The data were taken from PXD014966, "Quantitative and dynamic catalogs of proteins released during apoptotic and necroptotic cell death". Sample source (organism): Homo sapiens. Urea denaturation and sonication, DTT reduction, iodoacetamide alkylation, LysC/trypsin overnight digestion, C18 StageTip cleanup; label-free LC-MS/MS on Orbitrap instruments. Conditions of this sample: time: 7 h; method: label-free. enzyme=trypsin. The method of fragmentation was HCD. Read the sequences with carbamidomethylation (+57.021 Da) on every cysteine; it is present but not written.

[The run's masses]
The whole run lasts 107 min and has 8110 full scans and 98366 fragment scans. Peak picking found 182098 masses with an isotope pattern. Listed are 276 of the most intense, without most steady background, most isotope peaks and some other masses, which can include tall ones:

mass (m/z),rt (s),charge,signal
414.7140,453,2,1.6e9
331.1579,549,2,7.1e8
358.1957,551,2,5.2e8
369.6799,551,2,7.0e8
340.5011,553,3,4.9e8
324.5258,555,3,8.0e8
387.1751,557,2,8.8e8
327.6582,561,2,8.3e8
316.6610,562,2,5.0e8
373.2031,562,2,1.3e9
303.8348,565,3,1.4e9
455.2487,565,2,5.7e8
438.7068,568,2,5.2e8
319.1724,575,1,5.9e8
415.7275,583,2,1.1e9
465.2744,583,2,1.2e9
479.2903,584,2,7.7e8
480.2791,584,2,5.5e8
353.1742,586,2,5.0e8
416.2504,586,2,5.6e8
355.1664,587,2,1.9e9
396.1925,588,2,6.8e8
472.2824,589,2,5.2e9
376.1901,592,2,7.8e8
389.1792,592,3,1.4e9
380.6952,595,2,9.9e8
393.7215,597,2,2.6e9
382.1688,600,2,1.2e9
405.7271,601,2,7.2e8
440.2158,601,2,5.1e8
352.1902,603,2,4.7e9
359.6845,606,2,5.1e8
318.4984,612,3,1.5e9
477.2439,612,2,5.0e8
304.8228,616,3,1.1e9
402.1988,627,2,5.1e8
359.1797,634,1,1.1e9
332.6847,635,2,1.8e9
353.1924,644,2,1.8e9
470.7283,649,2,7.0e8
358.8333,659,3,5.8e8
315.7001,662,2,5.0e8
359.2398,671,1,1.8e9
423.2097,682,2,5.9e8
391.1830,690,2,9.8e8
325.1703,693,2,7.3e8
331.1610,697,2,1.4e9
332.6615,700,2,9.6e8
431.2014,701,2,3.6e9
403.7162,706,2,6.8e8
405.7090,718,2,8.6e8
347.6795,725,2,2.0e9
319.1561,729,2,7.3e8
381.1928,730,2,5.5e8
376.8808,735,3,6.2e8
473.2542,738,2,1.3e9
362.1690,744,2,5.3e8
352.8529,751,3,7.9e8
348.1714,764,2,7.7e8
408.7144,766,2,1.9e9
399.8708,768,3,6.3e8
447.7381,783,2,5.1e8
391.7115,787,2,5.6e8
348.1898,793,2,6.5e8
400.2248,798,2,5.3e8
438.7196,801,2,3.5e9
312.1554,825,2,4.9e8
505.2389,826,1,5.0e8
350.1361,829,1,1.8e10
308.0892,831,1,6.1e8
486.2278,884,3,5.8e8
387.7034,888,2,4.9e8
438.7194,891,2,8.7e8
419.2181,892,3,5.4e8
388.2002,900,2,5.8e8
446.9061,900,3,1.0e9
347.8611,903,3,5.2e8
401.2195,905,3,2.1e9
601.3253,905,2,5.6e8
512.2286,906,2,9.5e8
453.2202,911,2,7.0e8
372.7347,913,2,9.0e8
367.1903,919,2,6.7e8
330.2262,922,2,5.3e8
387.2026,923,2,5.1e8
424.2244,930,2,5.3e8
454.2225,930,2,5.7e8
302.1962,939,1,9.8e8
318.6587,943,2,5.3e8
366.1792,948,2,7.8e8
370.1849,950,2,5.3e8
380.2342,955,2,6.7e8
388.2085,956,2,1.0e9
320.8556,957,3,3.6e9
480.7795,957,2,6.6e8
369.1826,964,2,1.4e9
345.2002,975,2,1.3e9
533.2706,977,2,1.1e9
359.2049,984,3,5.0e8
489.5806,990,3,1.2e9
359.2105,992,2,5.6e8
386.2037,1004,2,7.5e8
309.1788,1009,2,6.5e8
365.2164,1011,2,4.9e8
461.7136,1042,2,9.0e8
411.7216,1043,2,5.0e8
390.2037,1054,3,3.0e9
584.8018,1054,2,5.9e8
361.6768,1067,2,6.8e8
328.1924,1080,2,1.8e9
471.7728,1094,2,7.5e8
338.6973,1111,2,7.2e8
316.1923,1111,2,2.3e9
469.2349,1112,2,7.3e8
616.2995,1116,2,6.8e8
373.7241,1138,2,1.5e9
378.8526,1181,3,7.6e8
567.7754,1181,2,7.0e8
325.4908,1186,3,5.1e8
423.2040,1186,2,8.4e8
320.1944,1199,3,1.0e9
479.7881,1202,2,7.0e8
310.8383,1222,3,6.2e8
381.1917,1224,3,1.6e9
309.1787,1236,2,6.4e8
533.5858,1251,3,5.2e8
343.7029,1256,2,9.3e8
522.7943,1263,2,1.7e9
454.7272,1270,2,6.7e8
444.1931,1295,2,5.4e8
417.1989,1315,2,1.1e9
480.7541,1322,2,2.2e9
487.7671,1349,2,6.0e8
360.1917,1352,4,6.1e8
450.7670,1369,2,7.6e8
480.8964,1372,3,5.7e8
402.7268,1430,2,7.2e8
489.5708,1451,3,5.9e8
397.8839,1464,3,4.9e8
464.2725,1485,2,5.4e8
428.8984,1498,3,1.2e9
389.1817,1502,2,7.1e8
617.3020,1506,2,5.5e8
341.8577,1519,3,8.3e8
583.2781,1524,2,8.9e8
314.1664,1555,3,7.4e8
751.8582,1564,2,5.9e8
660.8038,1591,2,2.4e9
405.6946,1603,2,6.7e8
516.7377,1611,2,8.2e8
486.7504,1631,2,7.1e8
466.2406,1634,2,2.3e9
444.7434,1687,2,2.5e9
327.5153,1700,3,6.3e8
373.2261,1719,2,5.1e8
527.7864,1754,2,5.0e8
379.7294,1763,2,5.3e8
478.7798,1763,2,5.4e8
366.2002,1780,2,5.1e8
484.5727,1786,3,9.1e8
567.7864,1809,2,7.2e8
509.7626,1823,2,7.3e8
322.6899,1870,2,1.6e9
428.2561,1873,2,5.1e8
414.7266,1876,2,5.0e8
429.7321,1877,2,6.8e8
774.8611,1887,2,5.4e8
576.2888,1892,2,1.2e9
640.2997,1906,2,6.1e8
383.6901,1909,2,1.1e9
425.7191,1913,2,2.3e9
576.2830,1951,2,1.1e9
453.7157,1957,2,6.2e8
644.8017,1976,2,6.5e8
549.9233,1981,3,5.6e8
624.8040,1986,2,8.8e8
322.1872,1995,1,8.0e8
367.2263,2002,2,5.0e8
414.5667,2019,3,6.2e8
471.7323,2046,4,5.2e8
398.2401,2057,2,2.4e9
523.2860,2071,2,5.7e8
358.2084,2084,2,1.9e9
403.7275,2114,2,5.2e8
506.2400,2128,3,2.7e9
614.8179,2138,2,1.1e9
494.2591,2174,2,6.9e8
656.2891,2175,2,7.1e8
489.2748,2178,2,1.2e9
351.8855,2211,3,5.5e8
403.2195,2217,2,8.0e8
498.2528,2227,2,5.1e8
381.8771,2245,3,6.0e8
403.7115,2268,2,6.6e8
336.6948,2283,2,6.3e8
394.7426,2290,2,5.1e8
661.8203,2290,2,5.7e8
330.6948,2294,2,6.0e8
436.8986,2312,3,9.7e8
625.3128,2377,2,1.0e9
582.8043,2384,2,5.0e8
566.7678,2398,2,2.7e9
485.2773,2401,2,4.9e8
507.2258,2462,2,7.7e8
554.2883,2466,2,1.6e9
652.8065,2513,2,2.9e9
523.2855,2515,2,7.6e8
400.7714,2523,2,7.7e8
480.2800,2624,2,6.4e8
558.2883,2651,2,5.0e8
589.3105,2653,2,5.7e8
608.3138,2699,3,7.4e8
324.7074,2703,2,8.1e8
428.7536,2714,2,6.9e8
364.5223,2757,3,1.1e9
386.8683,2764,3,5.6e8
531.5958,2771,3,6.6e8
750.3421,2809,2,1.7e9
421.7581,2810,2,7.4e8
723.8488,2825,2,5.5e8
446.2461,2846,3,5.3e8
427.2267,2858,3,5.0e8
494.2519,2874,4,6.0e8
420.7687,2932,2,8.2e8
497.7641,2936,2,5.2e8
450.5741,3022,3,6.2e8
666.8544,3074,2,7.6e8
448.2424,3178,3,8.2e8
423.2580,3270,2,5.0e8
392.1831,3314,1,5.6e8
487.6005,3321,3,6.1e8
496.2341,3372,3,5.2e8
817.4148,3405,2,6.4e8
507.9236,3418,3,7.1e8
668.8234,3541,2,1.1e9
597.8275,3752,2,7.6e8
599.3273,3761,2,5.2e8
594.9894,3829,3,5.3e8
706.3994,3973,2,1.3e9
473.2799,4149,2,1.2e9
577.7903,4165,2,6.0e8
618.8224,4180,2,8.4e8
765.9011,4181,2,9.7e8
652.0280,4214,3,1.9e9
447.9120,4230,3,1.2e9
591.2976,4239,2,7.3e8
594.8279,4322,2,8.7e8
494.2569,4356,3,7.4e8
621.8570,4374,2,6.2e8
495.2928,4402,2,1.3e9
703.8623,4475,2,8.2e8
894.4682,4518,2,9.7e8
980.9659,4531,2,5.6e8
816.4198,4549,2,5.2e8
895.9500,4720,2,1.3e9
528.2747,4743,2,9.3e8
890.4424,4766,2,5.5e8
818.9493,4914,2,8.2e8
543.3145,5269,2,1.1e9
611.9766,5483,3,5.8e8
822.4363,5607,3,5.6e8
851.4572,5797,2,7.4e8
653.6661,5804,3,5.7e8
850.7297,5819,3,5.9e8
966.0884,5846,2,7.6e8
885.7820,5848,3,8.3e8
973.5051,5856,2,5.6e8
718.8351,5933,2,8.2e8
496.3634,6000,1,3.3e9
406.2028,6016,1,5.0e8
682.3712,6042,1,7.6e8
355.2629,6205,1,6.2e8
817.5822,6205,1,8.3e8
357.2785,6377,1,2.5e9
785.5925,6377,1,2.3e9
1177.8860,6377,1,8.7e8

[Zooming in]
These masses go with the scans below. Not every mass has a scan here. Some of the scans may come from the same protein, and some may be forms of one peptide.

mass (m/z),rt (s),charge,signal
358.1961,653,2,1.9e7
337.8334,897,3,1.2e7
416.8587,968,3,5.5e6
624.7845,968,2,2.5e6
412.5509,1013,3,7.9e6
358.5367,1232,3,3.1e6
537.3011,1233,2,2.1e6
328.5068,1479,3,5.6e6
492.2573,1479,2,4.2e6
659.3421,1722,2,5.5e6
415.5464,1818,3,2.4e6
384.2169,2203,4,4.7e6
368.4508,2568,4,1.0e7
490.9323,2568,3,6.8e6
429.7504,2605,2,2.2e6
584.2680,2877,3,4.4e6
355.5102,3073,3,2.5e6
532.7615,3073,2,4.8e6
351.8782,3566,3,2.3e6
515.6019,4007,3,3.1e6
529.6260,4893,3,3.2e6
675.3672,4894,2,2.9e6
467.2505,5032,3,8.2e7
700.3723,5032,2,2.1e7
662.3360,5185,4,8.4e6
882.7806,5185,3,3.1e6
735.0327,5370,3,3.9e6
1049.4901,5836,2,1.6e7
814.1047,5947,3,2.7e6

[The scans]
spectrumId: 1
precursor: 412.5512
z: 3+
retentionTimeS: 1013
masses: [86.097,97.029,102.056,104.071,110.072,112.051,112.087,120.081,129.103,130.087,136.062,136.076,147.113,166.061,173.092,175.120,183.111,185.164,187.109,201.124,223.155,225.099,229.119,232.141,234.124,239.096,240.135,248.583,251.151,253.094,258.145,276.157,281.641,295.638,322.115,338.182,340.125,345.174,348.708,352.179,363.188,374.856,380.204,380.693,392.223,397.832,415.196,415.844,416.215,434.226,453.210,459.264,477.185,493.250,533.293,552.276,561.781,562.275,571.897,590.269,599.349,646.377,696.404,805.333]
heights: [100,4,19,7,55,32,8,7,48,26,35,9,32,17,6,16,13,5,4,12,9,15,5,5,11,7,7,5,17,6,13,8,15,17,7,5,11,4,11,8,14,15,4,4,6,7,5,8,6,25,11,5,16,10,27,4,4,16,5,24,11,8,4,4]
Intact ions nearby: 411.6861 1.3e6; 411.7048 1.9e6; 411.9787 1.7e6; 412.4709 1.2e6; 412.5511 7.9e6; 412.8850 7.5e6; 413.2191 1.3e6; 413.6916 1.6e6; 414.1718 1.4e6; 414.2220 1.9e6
Peak assignments:
- immonium L/I, 86.097
- immonium H, 110.072
- y1-H2O, 129.103
- y1, 147.113
- y5, 533.293
- y1-NH3, 130.087
- y4, 434.226
- b5, 590.269
- immonium E, 102.056
- b5²⁺, 295.638
- b2, 251.151
- internal HSDH, 477.185
- a5, 562.275
- y10³⁺, 374.856
- internal HS, 225.099
- y3, 363.188
- y2-H2O, 258.145
- b4, 453.210
- internal HSD, 340.125
- y9²⁺, 493.250
- a2, 223.155
- y6, 646.377
- y2, 276.157
- b6²⁺, 352.179
- internal HSD-H2O, 322.115
- internal DH, 253.094
- y4-H2O, 416.215
- y7²⁺, 392.223
- y3-H2O²⁺, 173.092
- b3, 338.182
- y3-H2O, 345.174
- y10²⁺, 561.781
Leading candidate: IHSDHLVASEK [0.99]

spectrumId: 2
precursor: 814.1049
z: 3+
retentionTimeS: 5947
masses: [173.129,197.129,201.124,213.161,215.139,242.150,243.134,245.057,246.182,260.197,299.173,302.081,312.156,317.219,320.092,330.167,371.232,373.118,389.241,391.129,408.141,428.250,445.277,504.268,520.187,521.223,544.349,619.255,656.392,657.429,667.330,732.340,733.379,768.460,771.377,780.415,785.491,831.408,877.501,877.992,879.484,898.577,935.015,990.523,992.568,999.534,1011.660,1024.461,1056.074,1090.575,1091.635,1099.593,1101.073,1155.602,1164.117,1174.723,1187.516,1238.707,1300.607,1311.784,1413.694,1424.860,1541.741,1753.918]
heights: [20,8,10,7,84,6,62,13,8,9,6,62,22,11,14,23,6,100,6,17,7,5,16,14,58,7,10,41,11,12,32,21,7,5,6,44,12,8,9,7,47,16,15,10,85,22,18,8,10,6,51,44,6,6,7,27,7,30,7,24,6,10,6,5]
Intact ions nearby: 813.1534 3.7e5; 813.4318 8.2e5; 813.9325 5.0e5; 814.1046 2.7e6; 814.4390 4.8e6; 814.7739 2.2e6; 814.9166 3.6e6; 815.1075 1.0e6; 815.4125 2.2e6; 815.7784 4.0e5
Peak assignments:
- a2, 215.139
- b2, 243.134
- y19²⁺, 1099.593
- y10, 1174.723
- y11, 1311.784
- b3, 330.167
- b3-H2O, 312.156
- y17²⁺, 999.534
- y9, 1011.660
- y4, 445.277
- y8, 898.577
- y16²⁺, 935.015
- y6, 657.429
- y7, 785.491
- y3, 317.219
- y11²⁺, 656.392
- y5, 544.349
- y17-H2O²⁺, 990.523
- y12, 1424.860
- y18²⁺, 1056.074
- y15²⁺, 877.501
- y2, 246.182
- y20²⁺, 1164.117
- y20-NH3²⁺, 1155.602
- internal VQA, 299.173
- y19-H2O²⁺, 1090.575
- y4-NH3, 428.250
- y7-NH3, 768.460
Leading candidate: LESLEDDDVLHYLLQLVQAVK [0.99]

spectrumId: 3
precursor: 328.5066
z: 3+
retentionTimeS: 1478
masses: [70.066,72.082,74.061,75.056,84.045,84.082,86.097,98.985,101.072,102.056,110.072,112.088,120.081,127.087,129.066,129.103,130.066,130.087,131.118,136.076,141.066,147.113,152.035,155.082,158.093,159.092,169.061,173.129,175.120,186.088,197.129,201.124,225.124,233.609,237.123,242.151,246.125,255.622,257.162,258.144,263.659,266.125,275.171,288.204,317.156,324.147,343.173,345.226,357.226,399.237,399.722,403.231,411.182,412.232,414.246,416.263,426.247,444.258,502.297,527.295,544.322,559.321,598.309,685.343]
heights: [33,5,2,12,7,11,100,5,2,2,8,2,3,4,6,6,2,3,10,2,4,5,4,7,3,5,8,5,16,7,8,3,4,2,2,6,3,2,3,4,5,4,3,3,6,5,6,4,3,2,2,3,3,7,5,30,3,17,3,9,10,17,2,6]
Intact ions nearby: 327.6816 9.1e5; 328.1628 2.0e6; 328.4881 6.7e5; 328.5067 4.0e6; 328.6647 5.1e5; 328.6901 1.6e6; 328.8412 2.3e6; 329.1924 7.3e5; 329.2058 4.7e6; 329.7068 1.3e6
Peak assignments:
- immonium L/I, 86.097
- immonium K-NH3, 84.082
- b2-NH3, 169.061
- immonium H, 110.072
- y3, 412.232
- immonium Q-NH3, 84.045
- b2, 186.088
- y5²⁺, 343.173
- y1-H2O, 129.103
- y5, 685.343
- immonium W, 159.092
- y1, 147.113
- y2-NH3, 258.144
- y1-NH3, 130.087
- y2, 275.171
- y2-H2O, 257.162
- a2, 158.093
- y4, 598.309
- immonium Q, 101.072
- y1²⁺, 74.061
- y6²⁺, 399.722
Leading candidate: GQLSWHQK [0.99]

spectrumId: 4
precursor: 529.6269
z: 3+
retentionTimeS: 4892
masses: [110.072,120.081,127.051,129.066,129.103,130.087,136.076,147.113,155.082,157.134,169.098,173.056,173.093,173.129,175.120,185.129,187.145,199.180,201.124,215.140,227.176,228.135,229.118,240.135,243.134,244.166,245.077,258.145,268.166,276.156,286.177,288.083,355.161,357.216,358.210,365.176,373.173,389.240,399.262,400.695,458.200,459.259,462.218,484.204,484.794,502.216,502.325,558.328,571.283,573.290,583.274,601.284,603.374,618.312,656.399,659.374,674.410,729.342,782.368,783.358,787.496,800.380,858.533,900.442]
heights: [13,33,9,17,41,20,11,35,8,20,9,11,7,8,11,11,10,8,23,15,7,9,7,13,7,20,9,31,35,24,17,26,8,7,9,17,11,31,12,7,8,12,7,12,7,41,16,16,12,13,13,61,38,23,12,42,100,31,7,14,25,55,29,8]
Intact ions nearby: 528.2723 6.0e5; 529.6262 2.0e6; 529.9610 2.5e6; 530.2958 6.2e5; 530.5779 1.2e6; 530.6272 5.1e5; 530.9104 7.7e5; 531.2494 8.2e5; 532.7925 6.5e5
Peak assignments:
- y6, 674.410
- b5, 601.284
- b7, 800.380
- y1-H2O, 129.103
- b4, 502.216
- y5, 603.374
- internal IAT-H2O, 268.166
- y1, 147.113
- b2, 258.145
- y3, 389.240
- b6, 729.342
- y8, 858.533
- y7, 787.496
- y2, 276.156
- internal EV-CO, 201.124
- internal AI-CO, 157.134
- y1-NH3, 130.087
- internal IAT, 286.177
- b6²⁺, 365.176
- y4, 502.325
- internal TL, 215.140
- b7-NH3, 783.358
- b2-H2O, 240.135
- a5, 573.290
- b5-H2O, 583.274
- internal IATL, 399.262
- y6-H2O, 656.399
- b4-H2O, 484.204
- b3, 373.173
- internal AI, 185.129
- internal TL-CO, 187.145
- internal ED, 245.077
- internal VQ, 228.135
- b3-H2O, 355.161
- internal LI-CO, 199.180
- internal AT-H2O, 155.082
- internal AIAT, 357.216
- internal IE, 243.134
- internal AT, 173.093
- b7-H2O, 782.368
- internal EV, 229.118
- b7²⁺, 400.695
- y9-H2O²⁺, 484.794
- internal LI, 227.176
Leading candidate: KEDEVQAIATLIEK [0.99]

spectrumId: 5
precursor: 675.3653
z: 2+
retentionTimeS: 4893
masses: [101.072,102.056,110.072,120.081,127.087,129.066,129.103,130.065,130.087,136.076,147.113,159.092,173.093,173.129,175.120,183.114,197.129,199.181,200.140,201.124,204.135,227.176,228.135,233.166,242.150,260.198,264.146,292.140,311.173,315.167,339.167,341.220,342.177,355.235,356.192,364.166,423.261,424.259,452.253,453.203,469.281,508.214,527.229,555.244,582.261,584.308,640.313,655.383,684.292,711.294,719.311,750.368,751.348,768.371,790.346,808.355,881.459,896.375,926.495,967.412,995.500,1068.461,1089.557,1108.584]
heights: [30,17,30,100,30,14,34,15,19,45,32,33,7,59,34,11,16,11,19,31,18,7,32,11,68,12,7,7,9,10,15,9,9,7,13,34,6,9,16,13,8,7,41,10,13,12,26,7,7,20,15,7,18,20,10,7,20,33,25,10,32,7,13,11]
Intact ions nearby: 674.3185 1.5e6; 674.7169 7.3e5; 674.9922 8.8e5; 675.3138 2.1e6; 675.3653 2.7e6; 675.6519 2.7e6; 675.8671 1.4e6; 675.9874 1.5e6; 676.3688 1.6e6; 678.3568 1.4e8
Peak assignments:
- b3, 242.150
- immonium Y, 136.076
- y4, 527.229
- y1-H2O, 129.103
- y3, 364.166
- y1, 147.113
- y8, 995.500
- a2, 101.072
- y5, 640.313
- y7, 881.459
- y6, 768.371
- y1-NH3, 130.087
- y2, 204.135
- y6-NH3, 751.348
- b5-NH3, 452.253
- b2, 129.066
- internal NLQ, 356.192
- y9, 1108.584
- internal LLN, 341.220
- b5, 469.281
- b4, 355.235
Leading candidate: GALLNLQIYCGK [0.99]
Another precursor seems to contribute: TVNLNLWDTAGQEEYDR, charge 3, m/z 675.32; its peaks: y1 175.120, b2 201.124, b3 315.167, b6 655.383, y5 711.294, y7 896.375, y8 967.412, y9 1068.461

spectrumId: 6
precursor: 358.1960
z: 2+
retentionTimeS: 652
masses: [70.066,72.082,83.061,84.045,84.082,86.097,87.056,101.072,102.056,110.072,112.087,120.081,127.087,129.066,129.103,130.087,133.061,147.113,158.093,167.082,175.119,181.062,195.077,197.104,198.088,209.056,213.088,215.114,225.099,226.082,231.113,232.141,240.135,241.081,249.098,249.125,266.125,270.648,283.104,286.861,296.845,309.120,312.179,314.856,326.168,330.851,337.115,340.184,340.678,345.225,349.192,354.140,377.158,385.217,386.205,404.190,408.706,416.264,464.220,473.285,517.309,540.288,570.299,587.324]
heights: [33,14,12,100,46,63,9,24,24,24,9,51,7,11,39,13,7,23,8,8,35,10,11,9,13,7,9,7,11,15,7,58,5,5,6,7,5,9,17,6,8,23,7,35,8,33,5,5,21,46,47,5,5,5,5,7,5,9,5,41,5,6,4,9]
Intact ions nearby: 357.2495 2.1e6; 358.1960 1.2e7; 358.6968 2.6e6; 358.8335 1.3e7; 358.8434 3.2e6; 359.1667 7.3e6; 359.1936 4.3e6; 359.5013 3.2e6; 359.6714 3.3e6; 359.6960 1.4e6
Peak assignments:
- immonium Q-NH3, 84.045
- immonium L/I, 86.097
- y2, 232.141
- parent-H2O²⁺, 349.192
- y3, 345.225
- y5, 473.285
- y1, 175.119
- a1, 101.072
- b3-NH3, 283.104
- b2-NH3, 226.082
- b2-H2O, 225.099
- y6, 587.324
- y4, 416.264
- immonium N, 87.056
- immonium R-NH3, 112.087
- y1-NH3, 158.093
- a2, 215.114
- b4-NH3, 354.140
- y6-NH3, 570.299
Leading candidate: QNGAIGR [0.99]

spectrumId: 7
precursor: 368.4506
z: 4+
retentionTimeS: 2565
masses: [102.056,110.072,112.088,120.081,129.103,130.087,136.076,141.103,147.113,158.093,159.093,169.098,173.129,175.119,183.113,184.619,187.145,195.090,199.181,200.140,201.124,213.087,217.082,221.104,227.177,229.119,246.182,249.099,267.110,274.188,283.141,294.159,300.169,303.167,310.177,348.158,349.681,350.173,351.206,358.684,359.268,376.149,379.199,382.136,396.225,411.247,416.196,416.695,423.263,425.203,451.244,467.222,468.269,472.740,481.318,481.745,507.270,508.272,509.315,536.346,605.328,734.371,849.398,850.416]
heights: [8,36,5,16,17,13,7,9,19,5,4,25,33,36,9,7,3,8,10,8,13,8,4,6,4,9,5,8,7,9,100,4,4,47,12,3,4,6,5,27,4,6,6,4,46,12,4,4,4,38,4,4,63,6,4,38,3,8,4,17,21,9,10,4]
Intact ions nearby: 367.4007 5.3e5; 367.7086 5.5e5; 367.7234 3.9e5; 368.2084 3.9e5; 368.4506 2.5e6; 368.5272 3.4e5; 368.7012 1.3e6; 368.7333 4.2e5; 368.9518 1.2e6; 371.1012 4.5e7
Peak assignments:
- b3, 283.141
- y4, 468.269
- y5²⁺, 303.167
- b4, 396.225
- y8²⁺, 481.745
- y7²⁺, 425.203
- immonium H, 110.072
- y1, 175.119
- y6-H2O²⁺, 358.684
- b2, 169.098
- y5, 605.328
- internal LD-CO, 201.124
- y3, 411.247
- internal IL-CO, 199.181
- y7, 849.398
- y2, 274.188
- internal LD, 229.119
- a2, 141.103
- y6, 734.371
- internal EH-H2O, 249.099
- internal HG, 195.090
- immonium E, 102.056
- internal EH, 267.110
- b4-NH3, 379.199
- y8-H2O²⁺, 472.740
- y1-NH3, 158.093
- immonium R-NH3, 112.088
- internal DEH, 382.136
- internal IL, 227.177
- y7-H2O²⁺ M+1, 416.695
- y4-NH3, 451.244
- y7-H2O²⁺, 416.196
- internal GHV, 294.159
Leading candidate: PANILLDEHGHVR [0.99]

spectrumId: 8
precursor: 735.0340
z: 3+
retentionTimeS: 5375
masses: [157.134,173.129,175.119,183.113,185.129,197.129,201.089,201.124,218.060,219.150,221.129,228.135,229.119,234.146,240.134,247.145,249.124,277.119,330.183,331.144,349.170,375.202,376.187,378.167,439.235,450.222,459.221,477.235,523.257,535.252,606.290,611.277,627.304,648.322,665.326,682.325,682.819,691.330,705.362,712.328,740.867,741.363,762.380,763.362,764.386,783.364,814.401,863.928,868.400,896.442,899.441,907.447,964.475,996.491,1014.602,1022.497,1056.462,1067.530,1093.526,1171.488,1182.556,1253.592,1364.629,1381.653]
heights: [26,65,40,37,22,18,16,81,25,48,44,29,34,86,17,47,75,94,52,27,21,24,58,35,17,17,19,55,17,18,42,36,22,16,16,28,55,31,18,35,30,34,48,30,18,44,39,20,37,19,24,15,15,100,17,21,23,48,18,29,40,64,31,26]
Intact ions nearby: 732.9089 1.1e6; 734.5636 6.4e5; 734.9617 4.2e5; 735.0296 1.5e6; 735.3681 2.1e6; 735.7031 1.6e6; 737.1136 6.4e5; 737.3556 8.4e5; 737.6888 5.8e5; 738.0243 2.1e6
Peak assignments:
- y9, 996.491
- internal FE, 277.119
- y2, 234.146
- b2, 201.124
- internal TF, 249.124
- a2, 173.129
- y12, 1253.592
- internal FEV, 376.187
- b4, 477.235
- y13-NH3²⁺, 682.819
- b3-H2O, 330.183
- internal VF-CO, 219.150
- y10, 1067.530
- y7, 762.380
- internal VF, 247.145
- internal TF-CO, 221.129
- y5, 606.290
- y11, 1182.556
- y15²⁺, 814.401
- b2-H2O, 183.113
- internal TFE, 378.167
- internal EV, 229.119
- b14-NH3²⁺, 741.363
- y13-NH3, 1364.629
- y13²⁺, 691.330
- y14²⁺, 740.867
- internal VQ, 228.135
- y13-H2O²⁺, 682.325
- y13, 1381.653
- internal FVQ, 375.202
- y8, 899.441
- y12²⁺, 627.304
- y3, 349.170
- y16²⁺, 863.928
- b4-H2O, 459.221
- y4, 535.252
- y6, 705.362
- internal FEVF, 523.257
- y8²⁺, 450.222
- internal PHGVAW, 648.322
Leading candidate: VTFEVFVQADAPHGVAWDSK [0.99]

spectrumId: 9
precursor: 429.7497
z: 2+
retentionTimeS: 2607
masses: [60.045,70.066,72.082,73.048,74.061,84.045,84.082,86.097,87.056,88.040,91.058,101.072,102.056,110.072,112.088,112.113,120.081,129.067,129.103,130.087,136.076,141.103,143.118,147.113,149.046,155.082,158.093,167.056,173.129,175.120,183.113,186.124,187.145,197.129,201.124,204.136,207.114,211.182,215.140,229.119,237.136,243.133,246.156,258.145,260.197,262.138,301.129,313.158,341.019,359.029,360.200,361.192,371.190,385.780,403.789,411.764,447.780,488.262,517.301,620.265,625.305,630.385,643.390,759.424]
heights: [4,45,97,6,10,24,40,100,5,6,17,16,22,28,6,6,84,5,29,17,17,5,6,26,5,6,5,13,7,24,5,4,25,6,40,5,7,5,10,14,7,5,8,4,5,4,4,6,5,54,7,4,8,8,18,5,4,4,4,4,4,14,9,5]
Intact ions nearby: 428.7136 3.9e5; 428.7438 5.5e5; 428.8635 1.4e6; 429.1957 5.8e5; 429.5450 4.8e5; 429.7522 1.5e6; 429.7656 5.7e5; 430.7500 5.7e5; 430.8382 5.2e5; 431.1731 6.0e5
Peak assignments:
- immonium L/I, 86.097
- immonium V, 72.082
- a2, 201.124
- immonium K-NH3, 84.082
- y1-H2O, 129.103
- y1, 147.113
- immonium E-H2O, 84.045
- immonium E, 102.056
- y1-NH3, 130.087
- immonium Q, 101.072
- b2, 229.119
- y5, 630.385
- y2, 260.197
- y6, 759.424
- y4, 517.301
Leading candidate: VELEQLK [0.99]

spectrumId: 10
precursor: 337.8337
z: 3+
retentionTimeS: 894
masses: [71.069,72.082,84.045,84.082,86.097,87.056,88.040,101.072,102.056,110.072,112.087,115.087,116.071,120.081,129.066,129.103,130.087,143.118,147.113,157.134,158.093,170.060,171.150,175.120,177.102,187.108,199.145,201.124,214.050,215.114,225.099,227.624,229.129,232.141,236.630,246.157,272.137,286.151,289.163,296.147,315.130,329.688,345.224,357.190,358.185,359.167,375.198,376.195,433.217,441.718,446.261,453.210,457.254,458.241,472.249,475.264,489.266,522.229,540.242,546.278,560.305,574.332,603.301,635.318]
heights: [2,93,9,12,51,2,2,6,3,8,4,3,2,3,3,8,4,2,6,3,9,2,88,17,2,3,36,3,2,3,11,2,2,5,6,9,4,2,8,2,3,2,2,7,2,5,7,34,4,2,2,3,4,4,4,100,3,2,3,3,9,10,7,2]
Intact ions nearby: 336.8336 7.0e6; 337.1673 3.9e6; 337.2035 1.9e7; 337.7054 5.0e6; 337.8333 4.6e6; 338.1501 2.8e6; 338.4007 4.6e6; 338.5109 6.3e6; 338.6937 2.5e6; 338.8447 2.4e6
Peak assignments:
- immonium L/I, 86.097
- y1, 175.120
- b2, 225.099
- immonium E-H2O, 84.045
- y2, 246.157
- y1-NH3, 158.093
- immonium H, 110.072
- y3-H2O, 357.190
- y3, 375.198
- y4²⁺, 236.630
- immonium R-NH3, 112.087
- y4, 472.249
- b4, 453.210
- b5, 540.242
- immonium E, 102.056
- y2-NH3, 229.129
- b5-H2O, 522.229
- immonium D, 88.040
- y4-H2O²⁺, 227.624
Leading candidate: SHLDSPEAR [0.99]

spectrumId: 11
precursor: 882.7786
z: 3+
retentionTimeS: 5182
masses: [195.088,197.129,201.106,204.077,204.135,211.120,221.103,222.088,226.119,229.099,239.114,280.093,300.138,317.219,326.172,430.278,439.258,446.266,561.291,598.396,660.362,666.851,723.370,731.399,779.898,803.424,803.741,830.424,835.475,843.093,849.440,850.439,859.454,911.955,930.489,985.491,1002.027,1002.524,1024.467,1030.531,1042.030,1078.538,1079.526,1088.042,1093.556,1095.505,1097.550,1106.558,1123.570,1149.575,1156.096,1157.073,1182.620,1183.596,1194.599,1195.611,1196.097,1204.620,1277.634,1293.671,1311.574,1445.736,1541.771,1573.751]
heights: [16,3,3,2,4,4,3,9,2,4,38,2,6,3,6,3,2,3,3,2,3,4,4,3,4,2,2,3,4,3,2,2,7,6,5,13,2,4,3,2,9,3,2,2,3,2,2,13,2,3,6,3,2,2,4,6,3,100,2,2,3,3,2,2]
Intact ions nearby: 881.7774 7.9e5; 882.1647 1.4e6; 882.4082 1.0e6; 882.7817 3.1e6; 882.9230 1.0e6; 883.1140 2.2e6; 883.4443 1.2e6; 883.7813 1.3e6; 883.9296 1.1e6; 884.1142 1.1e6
Peak assignments:
- y20²⁺, 1204.620
- b2, 239.114
- y16²⁺, 985.491
- y18²⁺, 1106.558
- y17²⁺, 1042.030
- y15²⁺, 911.955
- y20-H2O²⁺, 1195.611
- y19²⁺, 1156.096
- internal PVE, 326.172
- a2, 211.120
- y11²⁺, 666.851
- y13²⁺, 779.898
- y7, 835.475
- internal PV, 197.129
- y4, 430.278
- y20-NH3²⁺, 1196.097
- y14²⁺, 830.424
- b2-H2O, 221.103
- y13-NH3, 1541.771
- internal PVEI, 439.258
- y18-H2O²⁺, 1097.550
Leading candidate: THPVEIFYTPEPERDYLEAAIR [0.99]

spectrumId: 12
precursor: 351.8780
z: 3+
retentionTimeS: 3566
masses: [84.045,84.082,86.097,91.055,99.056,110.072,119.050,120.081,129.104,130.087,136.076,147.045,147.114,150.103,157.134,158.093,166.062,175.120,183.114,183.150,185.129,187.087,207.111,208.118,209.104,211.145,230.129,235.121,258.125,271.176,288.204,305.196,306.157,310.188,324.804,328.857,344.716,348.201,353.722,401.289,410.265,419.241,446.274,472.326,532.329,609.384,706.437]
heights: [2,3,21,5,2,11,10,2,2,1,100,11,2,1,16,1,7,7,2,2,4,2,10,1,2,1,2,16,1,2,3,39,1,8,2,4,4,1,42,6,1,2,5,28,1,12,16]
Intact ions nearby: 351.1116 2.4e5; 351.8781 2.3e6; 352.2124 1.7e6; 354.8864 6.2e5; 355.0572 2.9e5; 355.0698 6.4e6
Peak assignments:
- y5²⁺, 353.722
- immonium L/I, 86.097
- b2, 235.121
- y5, 706.437
- immonium H, 110.072
- y3, 446.274
- immonium K-NH3, 84.082
- y1-H2O, 129.104
- immonium F, 120.081
- y1, 147.114
- y1-NH3, 130.087
- y6²⁺, 410.265
- b3, 348.201
Leading candidate: HPLFIWLK [0.20] / HPLFLWLK [0.20] / VYRLAYLR [0.15]

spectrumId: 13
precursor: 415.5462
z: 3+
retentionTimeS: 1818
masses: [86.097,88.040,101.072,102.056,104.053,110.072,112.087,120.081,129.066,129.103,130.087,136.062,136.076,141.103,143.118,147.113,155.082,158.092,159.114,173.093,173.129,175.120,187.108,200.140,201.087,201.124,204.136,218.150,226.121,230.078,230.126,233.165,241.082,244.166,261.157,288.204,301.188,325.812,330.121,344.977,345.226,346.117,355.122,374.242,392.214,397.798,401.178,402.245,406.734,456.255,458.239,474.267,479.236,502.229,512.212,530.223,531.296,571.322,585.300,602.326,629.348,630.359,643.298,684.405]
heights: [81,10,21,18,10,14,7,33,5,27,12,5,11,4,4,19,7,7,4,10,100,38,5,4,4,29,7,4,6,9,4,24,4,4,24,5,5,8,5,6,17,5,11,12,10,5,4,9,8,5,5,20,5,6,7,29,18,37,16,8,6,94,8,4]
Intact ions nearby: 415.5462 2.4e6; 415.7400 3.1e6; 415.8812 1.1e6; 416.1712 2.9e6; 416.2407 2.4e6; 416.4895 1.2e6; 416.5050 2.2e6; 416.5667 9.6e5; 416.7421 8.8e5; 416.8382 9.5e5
Peak assignments:
- immonium L/I, 86.097
- y1, 175.120
- b4, 530.223
- immonium Q, 101.072
- y4, 474.267
- a1, 102.056
- y3, 345.226
- y5-NH3, 585.300
- immonium D, 88.040
- b5, 643.298
- y5, 602.326
- immonium R-NH3, 112.087
- b4-H2O, 512.212
- y1-NH3, 158.092
- a4, 502.229
- y2, 288.204
- y4-H2O, 456.255
- b3, 401.178
Leading candidate: ERDELQEGLR [0.99]

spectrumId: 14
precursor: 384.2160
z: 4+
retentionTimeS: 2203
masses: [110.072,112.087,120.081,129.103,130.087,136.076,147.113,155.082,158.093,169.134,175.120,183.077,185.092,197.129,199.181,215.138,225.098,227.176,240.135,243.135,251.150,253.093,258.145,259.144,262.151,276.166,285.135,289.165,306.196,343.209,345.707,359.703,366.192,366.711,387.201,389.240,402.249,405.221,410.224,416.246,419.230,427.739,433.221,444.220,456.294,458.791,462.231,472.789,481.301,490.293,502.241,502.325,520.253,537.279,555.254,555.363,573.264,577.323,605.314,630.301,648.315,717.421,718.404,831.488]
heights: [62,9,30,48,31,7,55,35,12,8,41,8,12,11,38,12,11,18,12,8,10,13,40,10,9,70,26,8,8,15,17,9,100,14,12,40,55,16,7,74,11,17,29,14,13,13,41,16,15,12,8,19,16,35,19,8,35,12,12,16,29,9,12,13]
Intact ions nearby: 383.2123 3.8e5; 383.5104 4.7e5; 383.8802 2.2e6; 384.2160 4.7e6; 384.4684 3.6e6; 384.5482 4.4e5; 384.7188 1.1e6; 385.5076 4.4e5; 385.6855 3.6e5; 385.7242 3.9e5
Peak assignments:
- b7²⁺, 416.246
- y2, 276.166
- immonium H, 110.072
- y1, 175.120
- y4, 462.231
- a2, 199.181
- y5-NH3, 573.264
- b2, 227.176
- b8²⁺, 472.789
- b6²⁺, 366.711
- y4-H2O, 444.220
- b7, 831.488
- y1-NH3, 158.093
- b4²⁺, 240.135
- y3-H2O, 387.201
- internal HRPV, 490.293
- y2-NH3, 259.144
- immonium R-NH3, 112.087
Leading candidate: LLDHRPVIQGETR [0.90]

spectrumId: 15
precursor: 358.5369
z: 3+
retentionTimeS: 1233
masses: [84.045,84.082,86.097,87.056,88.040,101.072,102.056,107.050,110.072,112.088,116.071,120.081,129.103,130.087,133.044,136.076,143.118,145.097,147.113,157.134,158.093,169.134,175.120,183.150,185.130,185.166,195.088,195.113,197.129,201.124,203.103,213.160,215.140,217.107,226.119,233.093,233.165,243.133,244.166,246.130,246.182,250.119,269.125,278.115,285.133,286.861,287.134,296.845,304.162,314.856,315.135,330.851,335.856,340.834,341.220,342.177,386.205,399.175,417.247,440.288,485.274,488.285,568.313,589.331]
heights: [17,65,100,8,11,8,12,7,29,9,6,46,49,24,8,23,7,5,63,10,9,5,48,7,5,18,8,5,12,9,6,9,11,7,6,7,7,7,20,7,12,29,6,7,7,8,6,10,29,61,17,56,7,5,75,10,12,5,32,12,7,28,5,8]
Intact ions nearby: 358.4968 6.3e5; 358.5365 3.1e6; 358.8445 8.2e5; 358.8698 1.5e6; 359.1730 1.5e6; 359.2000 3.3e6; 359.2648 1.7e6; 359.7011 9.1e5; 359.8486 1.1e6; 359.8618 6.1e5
Peak assignments:
- immonium L/I, 86.097
- immonium K-NH3, 84.082
- y1, 175.120
- y3, 417.247
- y2, 304.162
- y4, 488.285
- immonium E-H2O, 84.045
- b3, 386.205
- immonium E, 102.056
- immonium R-NH3, 112.088
- y1-NH3, 158.093
- immonium Q, 101.072
- y5, 589.331
- b4, 485.274
- y2-NH3, 287.134
- b5-H2O, 568.313
Leading candidate: KQEVTAIER [0.99]

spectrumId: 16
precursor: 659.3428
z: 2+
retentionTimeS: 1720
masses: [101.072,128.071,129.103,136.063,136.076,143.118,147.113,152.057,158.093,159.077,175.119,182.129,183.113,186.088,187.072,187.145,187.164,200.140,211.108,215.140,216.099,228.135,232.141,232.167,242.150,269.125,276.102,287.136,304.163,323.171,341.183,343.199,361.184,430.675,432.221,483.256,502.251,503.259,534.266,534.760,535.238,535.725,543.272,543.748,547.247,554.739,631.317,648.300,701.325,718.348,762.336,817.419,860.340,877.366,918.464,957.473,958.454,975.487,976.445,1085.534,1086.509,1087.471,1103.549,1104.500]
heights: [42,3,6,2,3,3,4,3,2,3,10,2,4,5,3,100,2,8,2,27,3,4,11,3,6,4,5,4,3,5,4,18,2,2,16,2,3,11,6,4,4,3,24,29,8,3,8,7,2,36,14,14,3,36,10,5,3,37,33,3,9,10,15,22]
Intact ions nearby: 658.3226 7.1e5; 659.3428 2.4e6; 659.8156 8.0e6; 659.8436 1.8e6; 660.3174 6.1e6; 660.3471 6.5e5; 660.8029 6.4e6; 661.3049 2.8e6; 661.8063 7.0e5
Peak assignments:
- a2, 187.145
- immonium Q, 101.072
- y9, 975.487
- y6, 718.348
- b2, 215.140
- y10-H2O²⁺, 543.272
- b3, 343.199
- y3, 432.221
- y10, 1103.549
- y7, 817.419
- y4, 503.259
- y1, 175.119
- y8, 918.464
- y5, 631.317
- internal LQ, 242.150
- internal QG, 186.088
- y9-H2O, 957.473
- y2-NH3, 287.136
- y2, 304.163
- internal SQ, 216.099
- y9-NH3, 958.454
- y10-H2O, 1085.534
- internal GT, 159.077
- b5-H2O, 483.256
- y1-NH3, 158.093
- y6-NH3, 701.325
Leading candidate: TLQGTVSQAQER [0.99]
Another precursor seems to contribute: TIQVDNTDAEGR, charge 2, m/z 659.82; its peaks: y2 232.141, y3 361.184, y5 547.247, y6 648.300, y7 762.336, y8 877.366, y10 1104.500

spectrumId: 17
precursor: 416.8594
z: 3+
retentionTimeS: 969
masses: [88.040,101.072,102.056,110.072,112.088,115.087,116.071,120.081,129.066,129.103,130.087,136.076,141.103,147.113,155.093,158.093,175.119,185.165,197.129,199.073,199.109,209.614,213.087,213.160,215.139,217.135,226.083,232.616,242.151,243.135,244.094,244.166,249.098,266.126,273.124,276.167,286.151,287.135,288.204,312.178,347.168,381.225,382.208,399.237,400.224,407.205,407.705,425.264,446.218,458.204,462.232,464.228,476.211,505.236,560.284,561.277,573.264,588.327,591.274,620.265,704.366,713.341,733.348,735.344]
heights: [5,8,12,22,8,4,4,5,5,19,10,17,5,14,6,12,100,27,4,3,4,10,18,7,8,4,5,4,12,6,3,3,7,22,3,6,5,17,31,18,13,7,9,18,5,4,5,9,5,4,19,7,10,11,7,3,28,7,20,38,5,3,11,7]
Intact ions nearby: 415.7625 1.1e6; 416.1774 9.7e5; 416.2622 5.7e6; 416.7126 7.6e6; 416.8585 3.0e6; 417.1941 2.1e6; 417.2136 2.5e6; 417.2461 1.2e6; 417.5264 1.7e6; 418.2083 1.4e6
Peak assignments:
- y1, 175.119
- y5, 573.264
- b2, 266.126
- immonium H, 110.072
- y5²⁺, 287.135
- y3, 347.168
- immonium E, 102.056
- y1-NH3, 158.093
- y4, 476.211
- immonium Q, 101.072
- immonium R-NH3, 112.088
- b2-NH3, 249.098
- b4, 464.228
- b4-H2O, 446.218
- immonium D, 88.040
- b4²⁺, 232.616
- y4-H2O, 458.204
- b5, 561.277
Leading candidate: HQPTPDPEGDR [0.99]

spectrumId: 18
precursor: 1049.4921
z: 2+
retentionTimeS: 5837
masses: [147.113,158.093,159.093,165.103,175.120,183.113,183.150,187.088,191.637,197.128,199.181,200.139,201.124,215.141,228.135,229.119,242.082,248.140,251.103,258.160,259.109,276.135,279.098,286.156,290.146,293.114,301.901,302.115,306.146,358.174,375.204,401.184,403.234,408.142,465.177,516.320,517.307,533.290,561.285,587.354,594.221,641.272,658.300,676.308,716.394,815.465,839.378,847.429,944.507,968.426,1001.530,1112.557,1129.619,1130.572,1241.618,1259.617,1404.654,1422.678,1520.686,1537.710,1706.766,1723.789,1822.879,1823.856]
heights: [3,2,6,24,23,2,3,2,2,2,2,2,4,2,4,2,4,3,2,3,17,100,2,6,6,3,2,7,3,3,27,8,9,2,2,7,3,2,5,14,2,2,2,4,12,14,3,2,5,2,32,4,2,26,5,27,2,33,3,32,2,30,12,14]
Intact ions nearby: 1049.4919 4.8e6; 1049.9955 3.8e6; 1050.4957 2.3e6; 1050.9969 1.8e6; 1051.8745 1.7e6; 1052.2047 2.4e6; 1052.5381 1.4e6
Peak assignments:
- b2, 276.135
- y12, 1422.678
- y13, 1537.710
- y9, 1001.530
- y14, 1723.789
- y11, 1259.617
- b3, 375.204
- y10, 1130.572
- y1, 175.120
- b2-NH3, 259.109
- y5, 587.354
- y7, 815.465
- y6, 716.394
- y3, 403.234
- internal VWD, 401.184
- internal WD, 302.115
- y4, 516.320
- immonium W, 159.093
- internal VW, 286.156
- y2, 290.146
- b4, 561.285
- y11-H2O, 1241.618
- y8, 944.507
- y10-H2O, 1112.557
- internal QV, 228.135
- b5, 676.308
- internal EV-CO, 201.124
- b6, 839.378
- a2, 248.140
- y13-NH3, 1520.686
- b3-NH3, 358.174
- internal YE, 293.114
- internal VW-CO, 258.160
- internal DY-CO, 251.103
- internal WDY, 465.177
- a4, 533.290
- internal WDYE, 594.221
- internal QV-CO, 200.139
- y14-NH3, 1706.766
- internal EV, 229.119
- y1-NH3, 158.093
- internal DYE, 408.142
- internal DY, 279.098
- b7, 968.426
- y12-H2O, 1404.654
- b5-H2O, 658.300
Leading candidate: FQVWDYEEGEVEALLDR [0.99]

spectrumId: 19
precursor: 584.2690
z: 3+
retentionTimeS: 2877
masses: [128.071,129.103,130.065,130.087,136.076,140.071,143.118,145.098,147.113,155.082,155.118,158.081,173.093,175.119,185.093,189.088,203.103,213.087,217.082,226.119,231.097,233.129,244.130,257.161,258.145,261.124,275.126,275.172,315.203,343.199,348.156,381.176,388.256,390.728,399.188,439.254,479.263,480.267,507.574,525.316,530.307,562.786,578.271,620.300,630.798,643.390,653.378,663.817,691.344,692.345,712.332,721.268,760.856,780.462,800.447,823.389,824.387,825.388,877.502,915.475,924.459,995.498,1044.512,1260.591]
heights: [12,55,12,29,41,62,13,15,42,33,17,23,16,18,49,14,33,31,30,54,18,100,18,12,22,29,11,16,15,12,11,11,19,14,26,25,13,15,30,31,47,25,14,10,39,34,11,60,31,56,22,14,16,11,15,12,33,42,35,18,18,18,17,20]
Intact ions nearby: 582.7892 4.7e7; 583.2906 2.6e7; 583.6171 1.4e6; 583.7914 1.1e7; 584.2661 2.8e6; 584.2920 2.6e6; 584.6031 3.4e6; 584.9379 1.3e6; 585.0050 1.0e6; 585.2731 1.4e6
Peak assignments:
- y1-H2O, 129.103
- y1, 147.113
- immonium Y, 136.076
- y10²⁺, 630.798
- a2, 203.103
- y4, 525.316
- b2-H2O, 213.087
- y12³⁺, 507.574
- y1-NH3, 130.087
- y2-NH3, 258.145
- y11²⁺, 712.332
- y10, 1260.591
- y3, 388.256
- b2, 231.097
- y7, 915.475
- y8, 1044.512
- y2, 275.172
- y12²⁺, 760.856
- y6, 800.447
- parent-H2O³⁺, 578.271
- internal PYSEED, 721.268
- y2-H2O, 257.161
- y5, 653.378
- internal PYS, 348.156
Leading candidate: ETPYSEEDFQHLQK [0.99]
Another precursor seems to contribute: ATAVMPDGQFK, charge 2, m/z 582.79; its peaks: b2 173.093, b3 244.130, b4 343.199, y4 479.263, y6 691.344

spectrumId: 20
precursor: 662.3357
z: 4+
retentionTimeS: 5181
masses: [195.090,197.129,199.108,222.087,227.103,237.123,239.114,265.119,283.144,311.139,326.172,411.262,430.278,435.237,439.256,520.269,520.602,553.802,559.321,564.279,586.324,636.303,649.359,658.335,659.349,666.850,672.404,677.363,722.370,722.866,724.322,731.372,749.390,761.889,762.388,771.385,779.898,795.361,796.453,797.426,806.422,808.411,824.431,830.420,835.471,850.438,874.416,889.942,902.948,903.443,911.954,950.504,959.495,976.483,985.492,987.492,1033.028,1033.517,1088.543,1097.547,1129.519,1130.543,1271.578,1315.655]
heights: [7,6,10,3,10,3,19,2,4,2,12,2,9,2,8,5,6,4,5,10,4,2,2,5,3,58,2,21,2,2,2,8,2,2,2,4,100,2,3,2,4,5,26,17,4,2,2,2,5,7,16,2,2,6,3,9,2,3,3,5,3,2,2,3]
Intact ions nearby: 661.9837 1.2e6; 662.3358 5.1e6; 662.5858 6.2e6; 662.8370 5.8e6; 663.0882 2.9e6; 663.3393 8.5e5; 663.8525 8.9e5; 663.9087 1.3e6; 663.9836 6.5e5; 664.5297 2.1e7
Same neutral mass as scan 11, in a different charge state and at about the same time. The peaks in common include that scan's b2, y4, y7, y11²⁺, y13²⁺, y14²⁺, y15²⁺ and y16²⁺.
Peak assignments:
- y13²⁺, 779.898
- y11²⁺, 666.850
- b7, 824.431
- b6, 677.363
- b2, 239.114
- y14²⁺, 830.420
- y15²⁺, 911.954
- internal PVE, 326.172
- b5, 564.279
- internal TP, 199.108
- internal PE, 227.103
- y4, 430.278
- b8, 987.492
- internal PVEI, 439.256
- y12²⁺, 731.372
- y15-NH3²⁺, 903.443
- y13³⁺ M+1, 520.602
- y16-H2O²⁺, 976.483
- internal PV, 197.129
- y15-H2O²⁺, 902.948
- y13³⁺, 520.269
- y5, 559.321
- y11-NH3²⁺, 658.335
- y18-H2O²⁺, 1097.547
- internal PVEIF, 586.324
- y7, 835.471
- y13-NH3²⁺, 771.385
- b7-H2O, 806.422
- y9²⁺, 553.802
- internal FY-CO, 283.144
- b6-H2O, 659.349
- b9, 1088.543
- y11-NH3, 1315.655
- y16²⁺, 985.492
- y17-NH3²⁺, 1033.517
- internal YT-CO, 237.123
- internal YT, 265.119
- y8, 950.504
- y17-H2O²⁺, 1033.028
- y12-H2O²⁺ M+1, 722.866
- b4, 435.237
- a8, 959.495
- y12-H2O²⁺, 722.370
- internal FY, 311.139
- internal PVEIFY, 749.390
- y6, 672.404
Leading candidate: THPVEIFYTPEPERDYLEAAIR [0.99]

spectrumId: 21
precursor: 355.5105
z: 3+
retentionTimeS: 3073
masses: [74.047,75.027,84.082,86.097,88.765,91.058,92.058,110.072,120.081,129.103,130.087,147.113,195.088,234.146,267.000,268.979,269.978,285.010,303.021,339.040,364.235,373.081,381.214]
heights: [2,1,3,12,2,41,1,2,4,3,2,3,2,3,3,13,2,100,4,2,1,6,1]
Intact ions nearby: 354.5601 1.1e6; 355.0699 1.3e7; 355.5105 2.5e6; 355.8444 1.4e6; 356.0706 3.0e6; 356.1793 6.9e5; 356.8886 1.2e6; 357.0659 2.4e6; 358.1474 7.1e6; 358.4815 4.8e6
Peak assignments:
- immonium L/I, 86.097
- immonium F, 120.081
- y1-H2O, 129.103
- y1, 147.113
- immonium K-NH3, 84.082
- y2, 234.146
- b2, 195.088
- y1-NH3, 130.087
- immonium H, 110.072
- y3, 381.214
Leading candidate: GHFDNLFSK [0.90]

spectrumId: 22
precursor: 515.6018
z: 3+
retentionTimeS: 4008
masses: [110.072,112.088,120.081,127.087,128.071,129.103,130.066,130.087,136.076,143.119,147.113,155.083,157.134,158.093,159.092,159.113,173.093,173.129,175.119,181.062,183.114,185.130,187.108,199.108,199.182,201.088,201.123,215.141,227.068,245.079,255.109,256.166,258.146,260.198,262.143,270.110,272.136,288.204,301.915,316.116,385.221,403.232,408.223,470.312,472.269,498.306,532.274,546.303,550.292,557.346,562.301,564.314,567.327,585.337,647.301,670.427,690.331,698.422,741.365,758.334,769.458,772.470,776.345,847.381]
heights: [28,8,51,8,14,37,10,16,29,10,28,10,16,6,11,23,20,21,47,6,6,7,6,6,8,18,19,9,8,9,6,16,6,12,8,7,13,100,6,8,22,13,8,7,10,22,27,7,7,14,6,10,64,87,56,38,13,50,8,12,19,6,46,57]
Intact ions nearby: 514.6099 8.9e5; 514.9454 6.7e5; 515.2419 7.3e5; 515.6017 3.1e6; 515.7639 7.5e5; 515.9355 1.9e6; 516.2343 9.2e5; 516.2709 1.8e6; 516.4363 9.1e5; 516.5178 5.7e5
Peak assignments:
- y2, 288.204
- b5, 585.337
- b5-H2O, 567.327
- y7, 847.381
- y5, 647.301
- b6, 698.422
- y1, 175.119
- y6, 776.345
- a6, 670.427
- y4, 532.274
- b3, 385.221
- b4, 498.306
- internal IS-CO, 173.129
- internal AE-CO, 173.093
- internal IS, 201.123
- b7, 769.458
- internal AE, 201.088
- internal IA-CO, 157.134
- a5, 557.346
- y3, 403.232
- b2, 272.136
- y6-H2O, 758.334
- internal ED, 245.079
- internal AED, 316.116
- immonium R-NH3, 112.088
- internal ED-H2O, 227.068
- internal IA, 185.130
- a4, 470.312
- y1-NH3, 158.093
- internal IS-H2O, 183.114
- b2-NH3, 255.109
Leading candidate: RDIISIAEDEDLR [0.99]

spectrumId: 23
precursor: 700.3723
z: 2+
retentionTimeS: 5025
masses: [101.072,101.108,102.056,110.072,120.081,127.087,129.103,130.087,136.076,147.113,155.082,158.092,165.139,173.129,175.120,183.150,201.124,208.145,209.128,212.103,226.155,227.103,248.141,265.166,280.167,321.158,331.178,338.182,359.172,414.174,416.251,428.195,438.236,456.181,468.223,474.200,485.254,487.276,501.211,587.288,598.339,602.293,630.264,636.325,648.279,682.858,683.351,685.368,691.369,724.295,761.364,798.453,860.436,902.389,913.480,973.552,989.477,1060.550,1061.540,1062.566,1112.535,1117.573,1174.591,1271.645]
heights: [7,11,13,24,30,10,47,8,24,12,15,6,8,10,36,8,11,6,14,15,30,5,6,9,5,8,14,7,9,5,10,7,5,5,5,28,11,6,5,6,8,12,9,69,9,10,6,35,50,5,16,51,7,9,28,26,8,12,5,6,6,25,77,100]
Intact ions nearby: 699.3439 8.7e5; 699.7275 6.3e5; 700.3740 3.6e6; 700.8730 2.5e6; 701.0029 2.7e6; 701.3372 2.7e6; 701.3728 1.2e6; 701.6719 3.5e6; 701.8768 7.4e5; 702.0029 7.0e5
Peak assignments:
- y11, 1271.645
- y10, 1174.591
- y11²⁺, 636.325
- y6, 798.453
- parent-H2O²⁺, 691.369
- y1, 175.120
- y5, 685.368
- immonium F, 120.081
- b2, 226.155
- y7, 913.480
- internal PGGFD, 474.200
- y9, 1117.573
- immonium Y, 136.076
- internal PGG, 212.103
- internal PG, 155.082
- b2-NH3, 209.128
- b6, 602.293
- y8, 1060.550
- y3, 485.254
- a1, 101.108
- internal IS, 201.124
- internal IS-CO, 173.129
- internal PG-CO, 127.087
- internal PGGF, 359.172
- b3-H2O, 265.166
- y4, 598.339
- y2-NH3, 321.158
- y2, 338.182
- y1-NH3, 158.092
- internal PGGFDI, 587.288
- b10, 1062.566
- b2-H2O, 208.145
- y3-NH3, 468.223
Leading candidate: KPGGFDISLFYR [0.99]

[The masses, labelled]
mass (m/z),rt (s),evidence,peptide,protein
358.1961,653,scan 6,QNGAIGR,DHX15
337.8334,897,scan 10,SHLDSPEAR,RBM42
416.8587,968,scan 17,HQPTPDPEGDR,PIK3CG
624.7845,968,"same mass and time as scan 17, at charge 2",HQPTPDPEGDR,PIK3CG
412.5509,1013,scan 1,IHSDHLVASEK,BLOC1S5
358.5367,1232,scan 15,KQEVTAIER,FAM114A2
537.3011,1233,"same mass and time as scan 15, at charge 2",KQEVTAIER,FAM114A2
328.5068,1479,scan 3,GQLSWHQK,SMARCB1
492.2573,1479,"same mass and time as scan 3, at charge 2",GQLSWHQK,SMARCB1
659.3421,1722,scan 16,TLQGTVSQAQER,RABEP2
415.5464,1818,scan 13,ERDELQEGLR,RABEP2
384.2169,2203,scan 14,LLDHRPVIQGETR,BLOC1S5
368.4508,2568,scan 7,PANILLDEHGHVR,GRK2
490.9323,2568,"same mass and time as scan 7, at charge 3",PANILLDEHGHVR,GRK2
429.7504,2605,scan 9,VELEQLK,FAM114A2
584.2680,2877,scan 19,ETPYSEEDFQHLQK,MIS12
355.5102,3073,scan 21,GHFDNLFSK,MIS12
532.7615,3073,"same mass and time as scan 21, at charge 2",GHFDNLFSK,MIS12
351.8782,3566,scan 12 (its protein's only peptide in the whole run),HPLFIWLK (only a guess),"TAS2R8 (or a close relative), if the peptide is right (rests on one peptide)"
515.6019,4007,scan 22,RDIISIAEDEDLR,XRCC6
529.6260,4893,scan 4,KEDEVQAIATLIEK,CCDC43
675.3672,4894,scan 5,GALLNLQIYCGK,PIK3CG
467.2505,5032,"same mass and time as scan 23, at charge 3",KPGGFDISLFYR,XRCC6
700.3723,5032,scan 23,KPGGFDISLFYR,XRCC6
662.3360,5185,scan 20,THPVEIFYTPEPERDYLEAAIR,DHX15
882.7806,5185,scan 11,THPVEIFYTPEPERDYLEAAIR,DHX15
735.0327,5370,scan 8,VTFEVFVQADAPHGVAWDSK,USP7
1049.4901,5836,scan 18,FQVWDYEEGEVEALLDR,DNPH1
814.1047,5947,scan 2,LESLEDDDVLHYLLQLVQAVK,PIK3CG

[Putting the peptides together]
- Scans 1 and 14: 2 peptides of Biogenesis of lysosome-related organelles complex 1 subunit 5 (BLOC1S5, Q8TDH9). These scans cover residues 46-58 and 129-139 of its 187 residues.
- Scans 2, 5 and 17: 3 peptides of Phosphatidylinositol 4,5-bisphosphate 3-kinase catalytic subunit gamma isoform (PIK3CG, P48736). These scans cover residues 426-437, 532-542 and 648-668 of its 1102 residues.
- Scans 6, 11 and 20: 2 peptides of ATP-dependent RNA helicase DHX15 (DHX15, O43143). These scans cover residues 316-337 and 409-415 of its 795 residues.
- Scans 9 and 15: 2 peptides of Protein FAM114A2 (FAM114A2, Q9NRY5). These scans cover residues 281-287 and 405-413 of its 505 residues.
- Scans 13 and 16: 2 peptides of Rab GTPase-binding effector protein 2 (RABEP2, Q9H5N1). These scans cover residues 312-321 and 347-358 of its 569 residues.
- Scans 19 and 21: 2 peptides of Protein MIS12 homolog (MIS12, Q9H081). These scans cover residues 73-81 and 106-119 of its 205 residues.
- Scans 22 and 23: 2 peptides of X-ray repair cross-complementing protein 6 (XRCC6, P12956). These scans cover residues 207-230 of its 609 residues.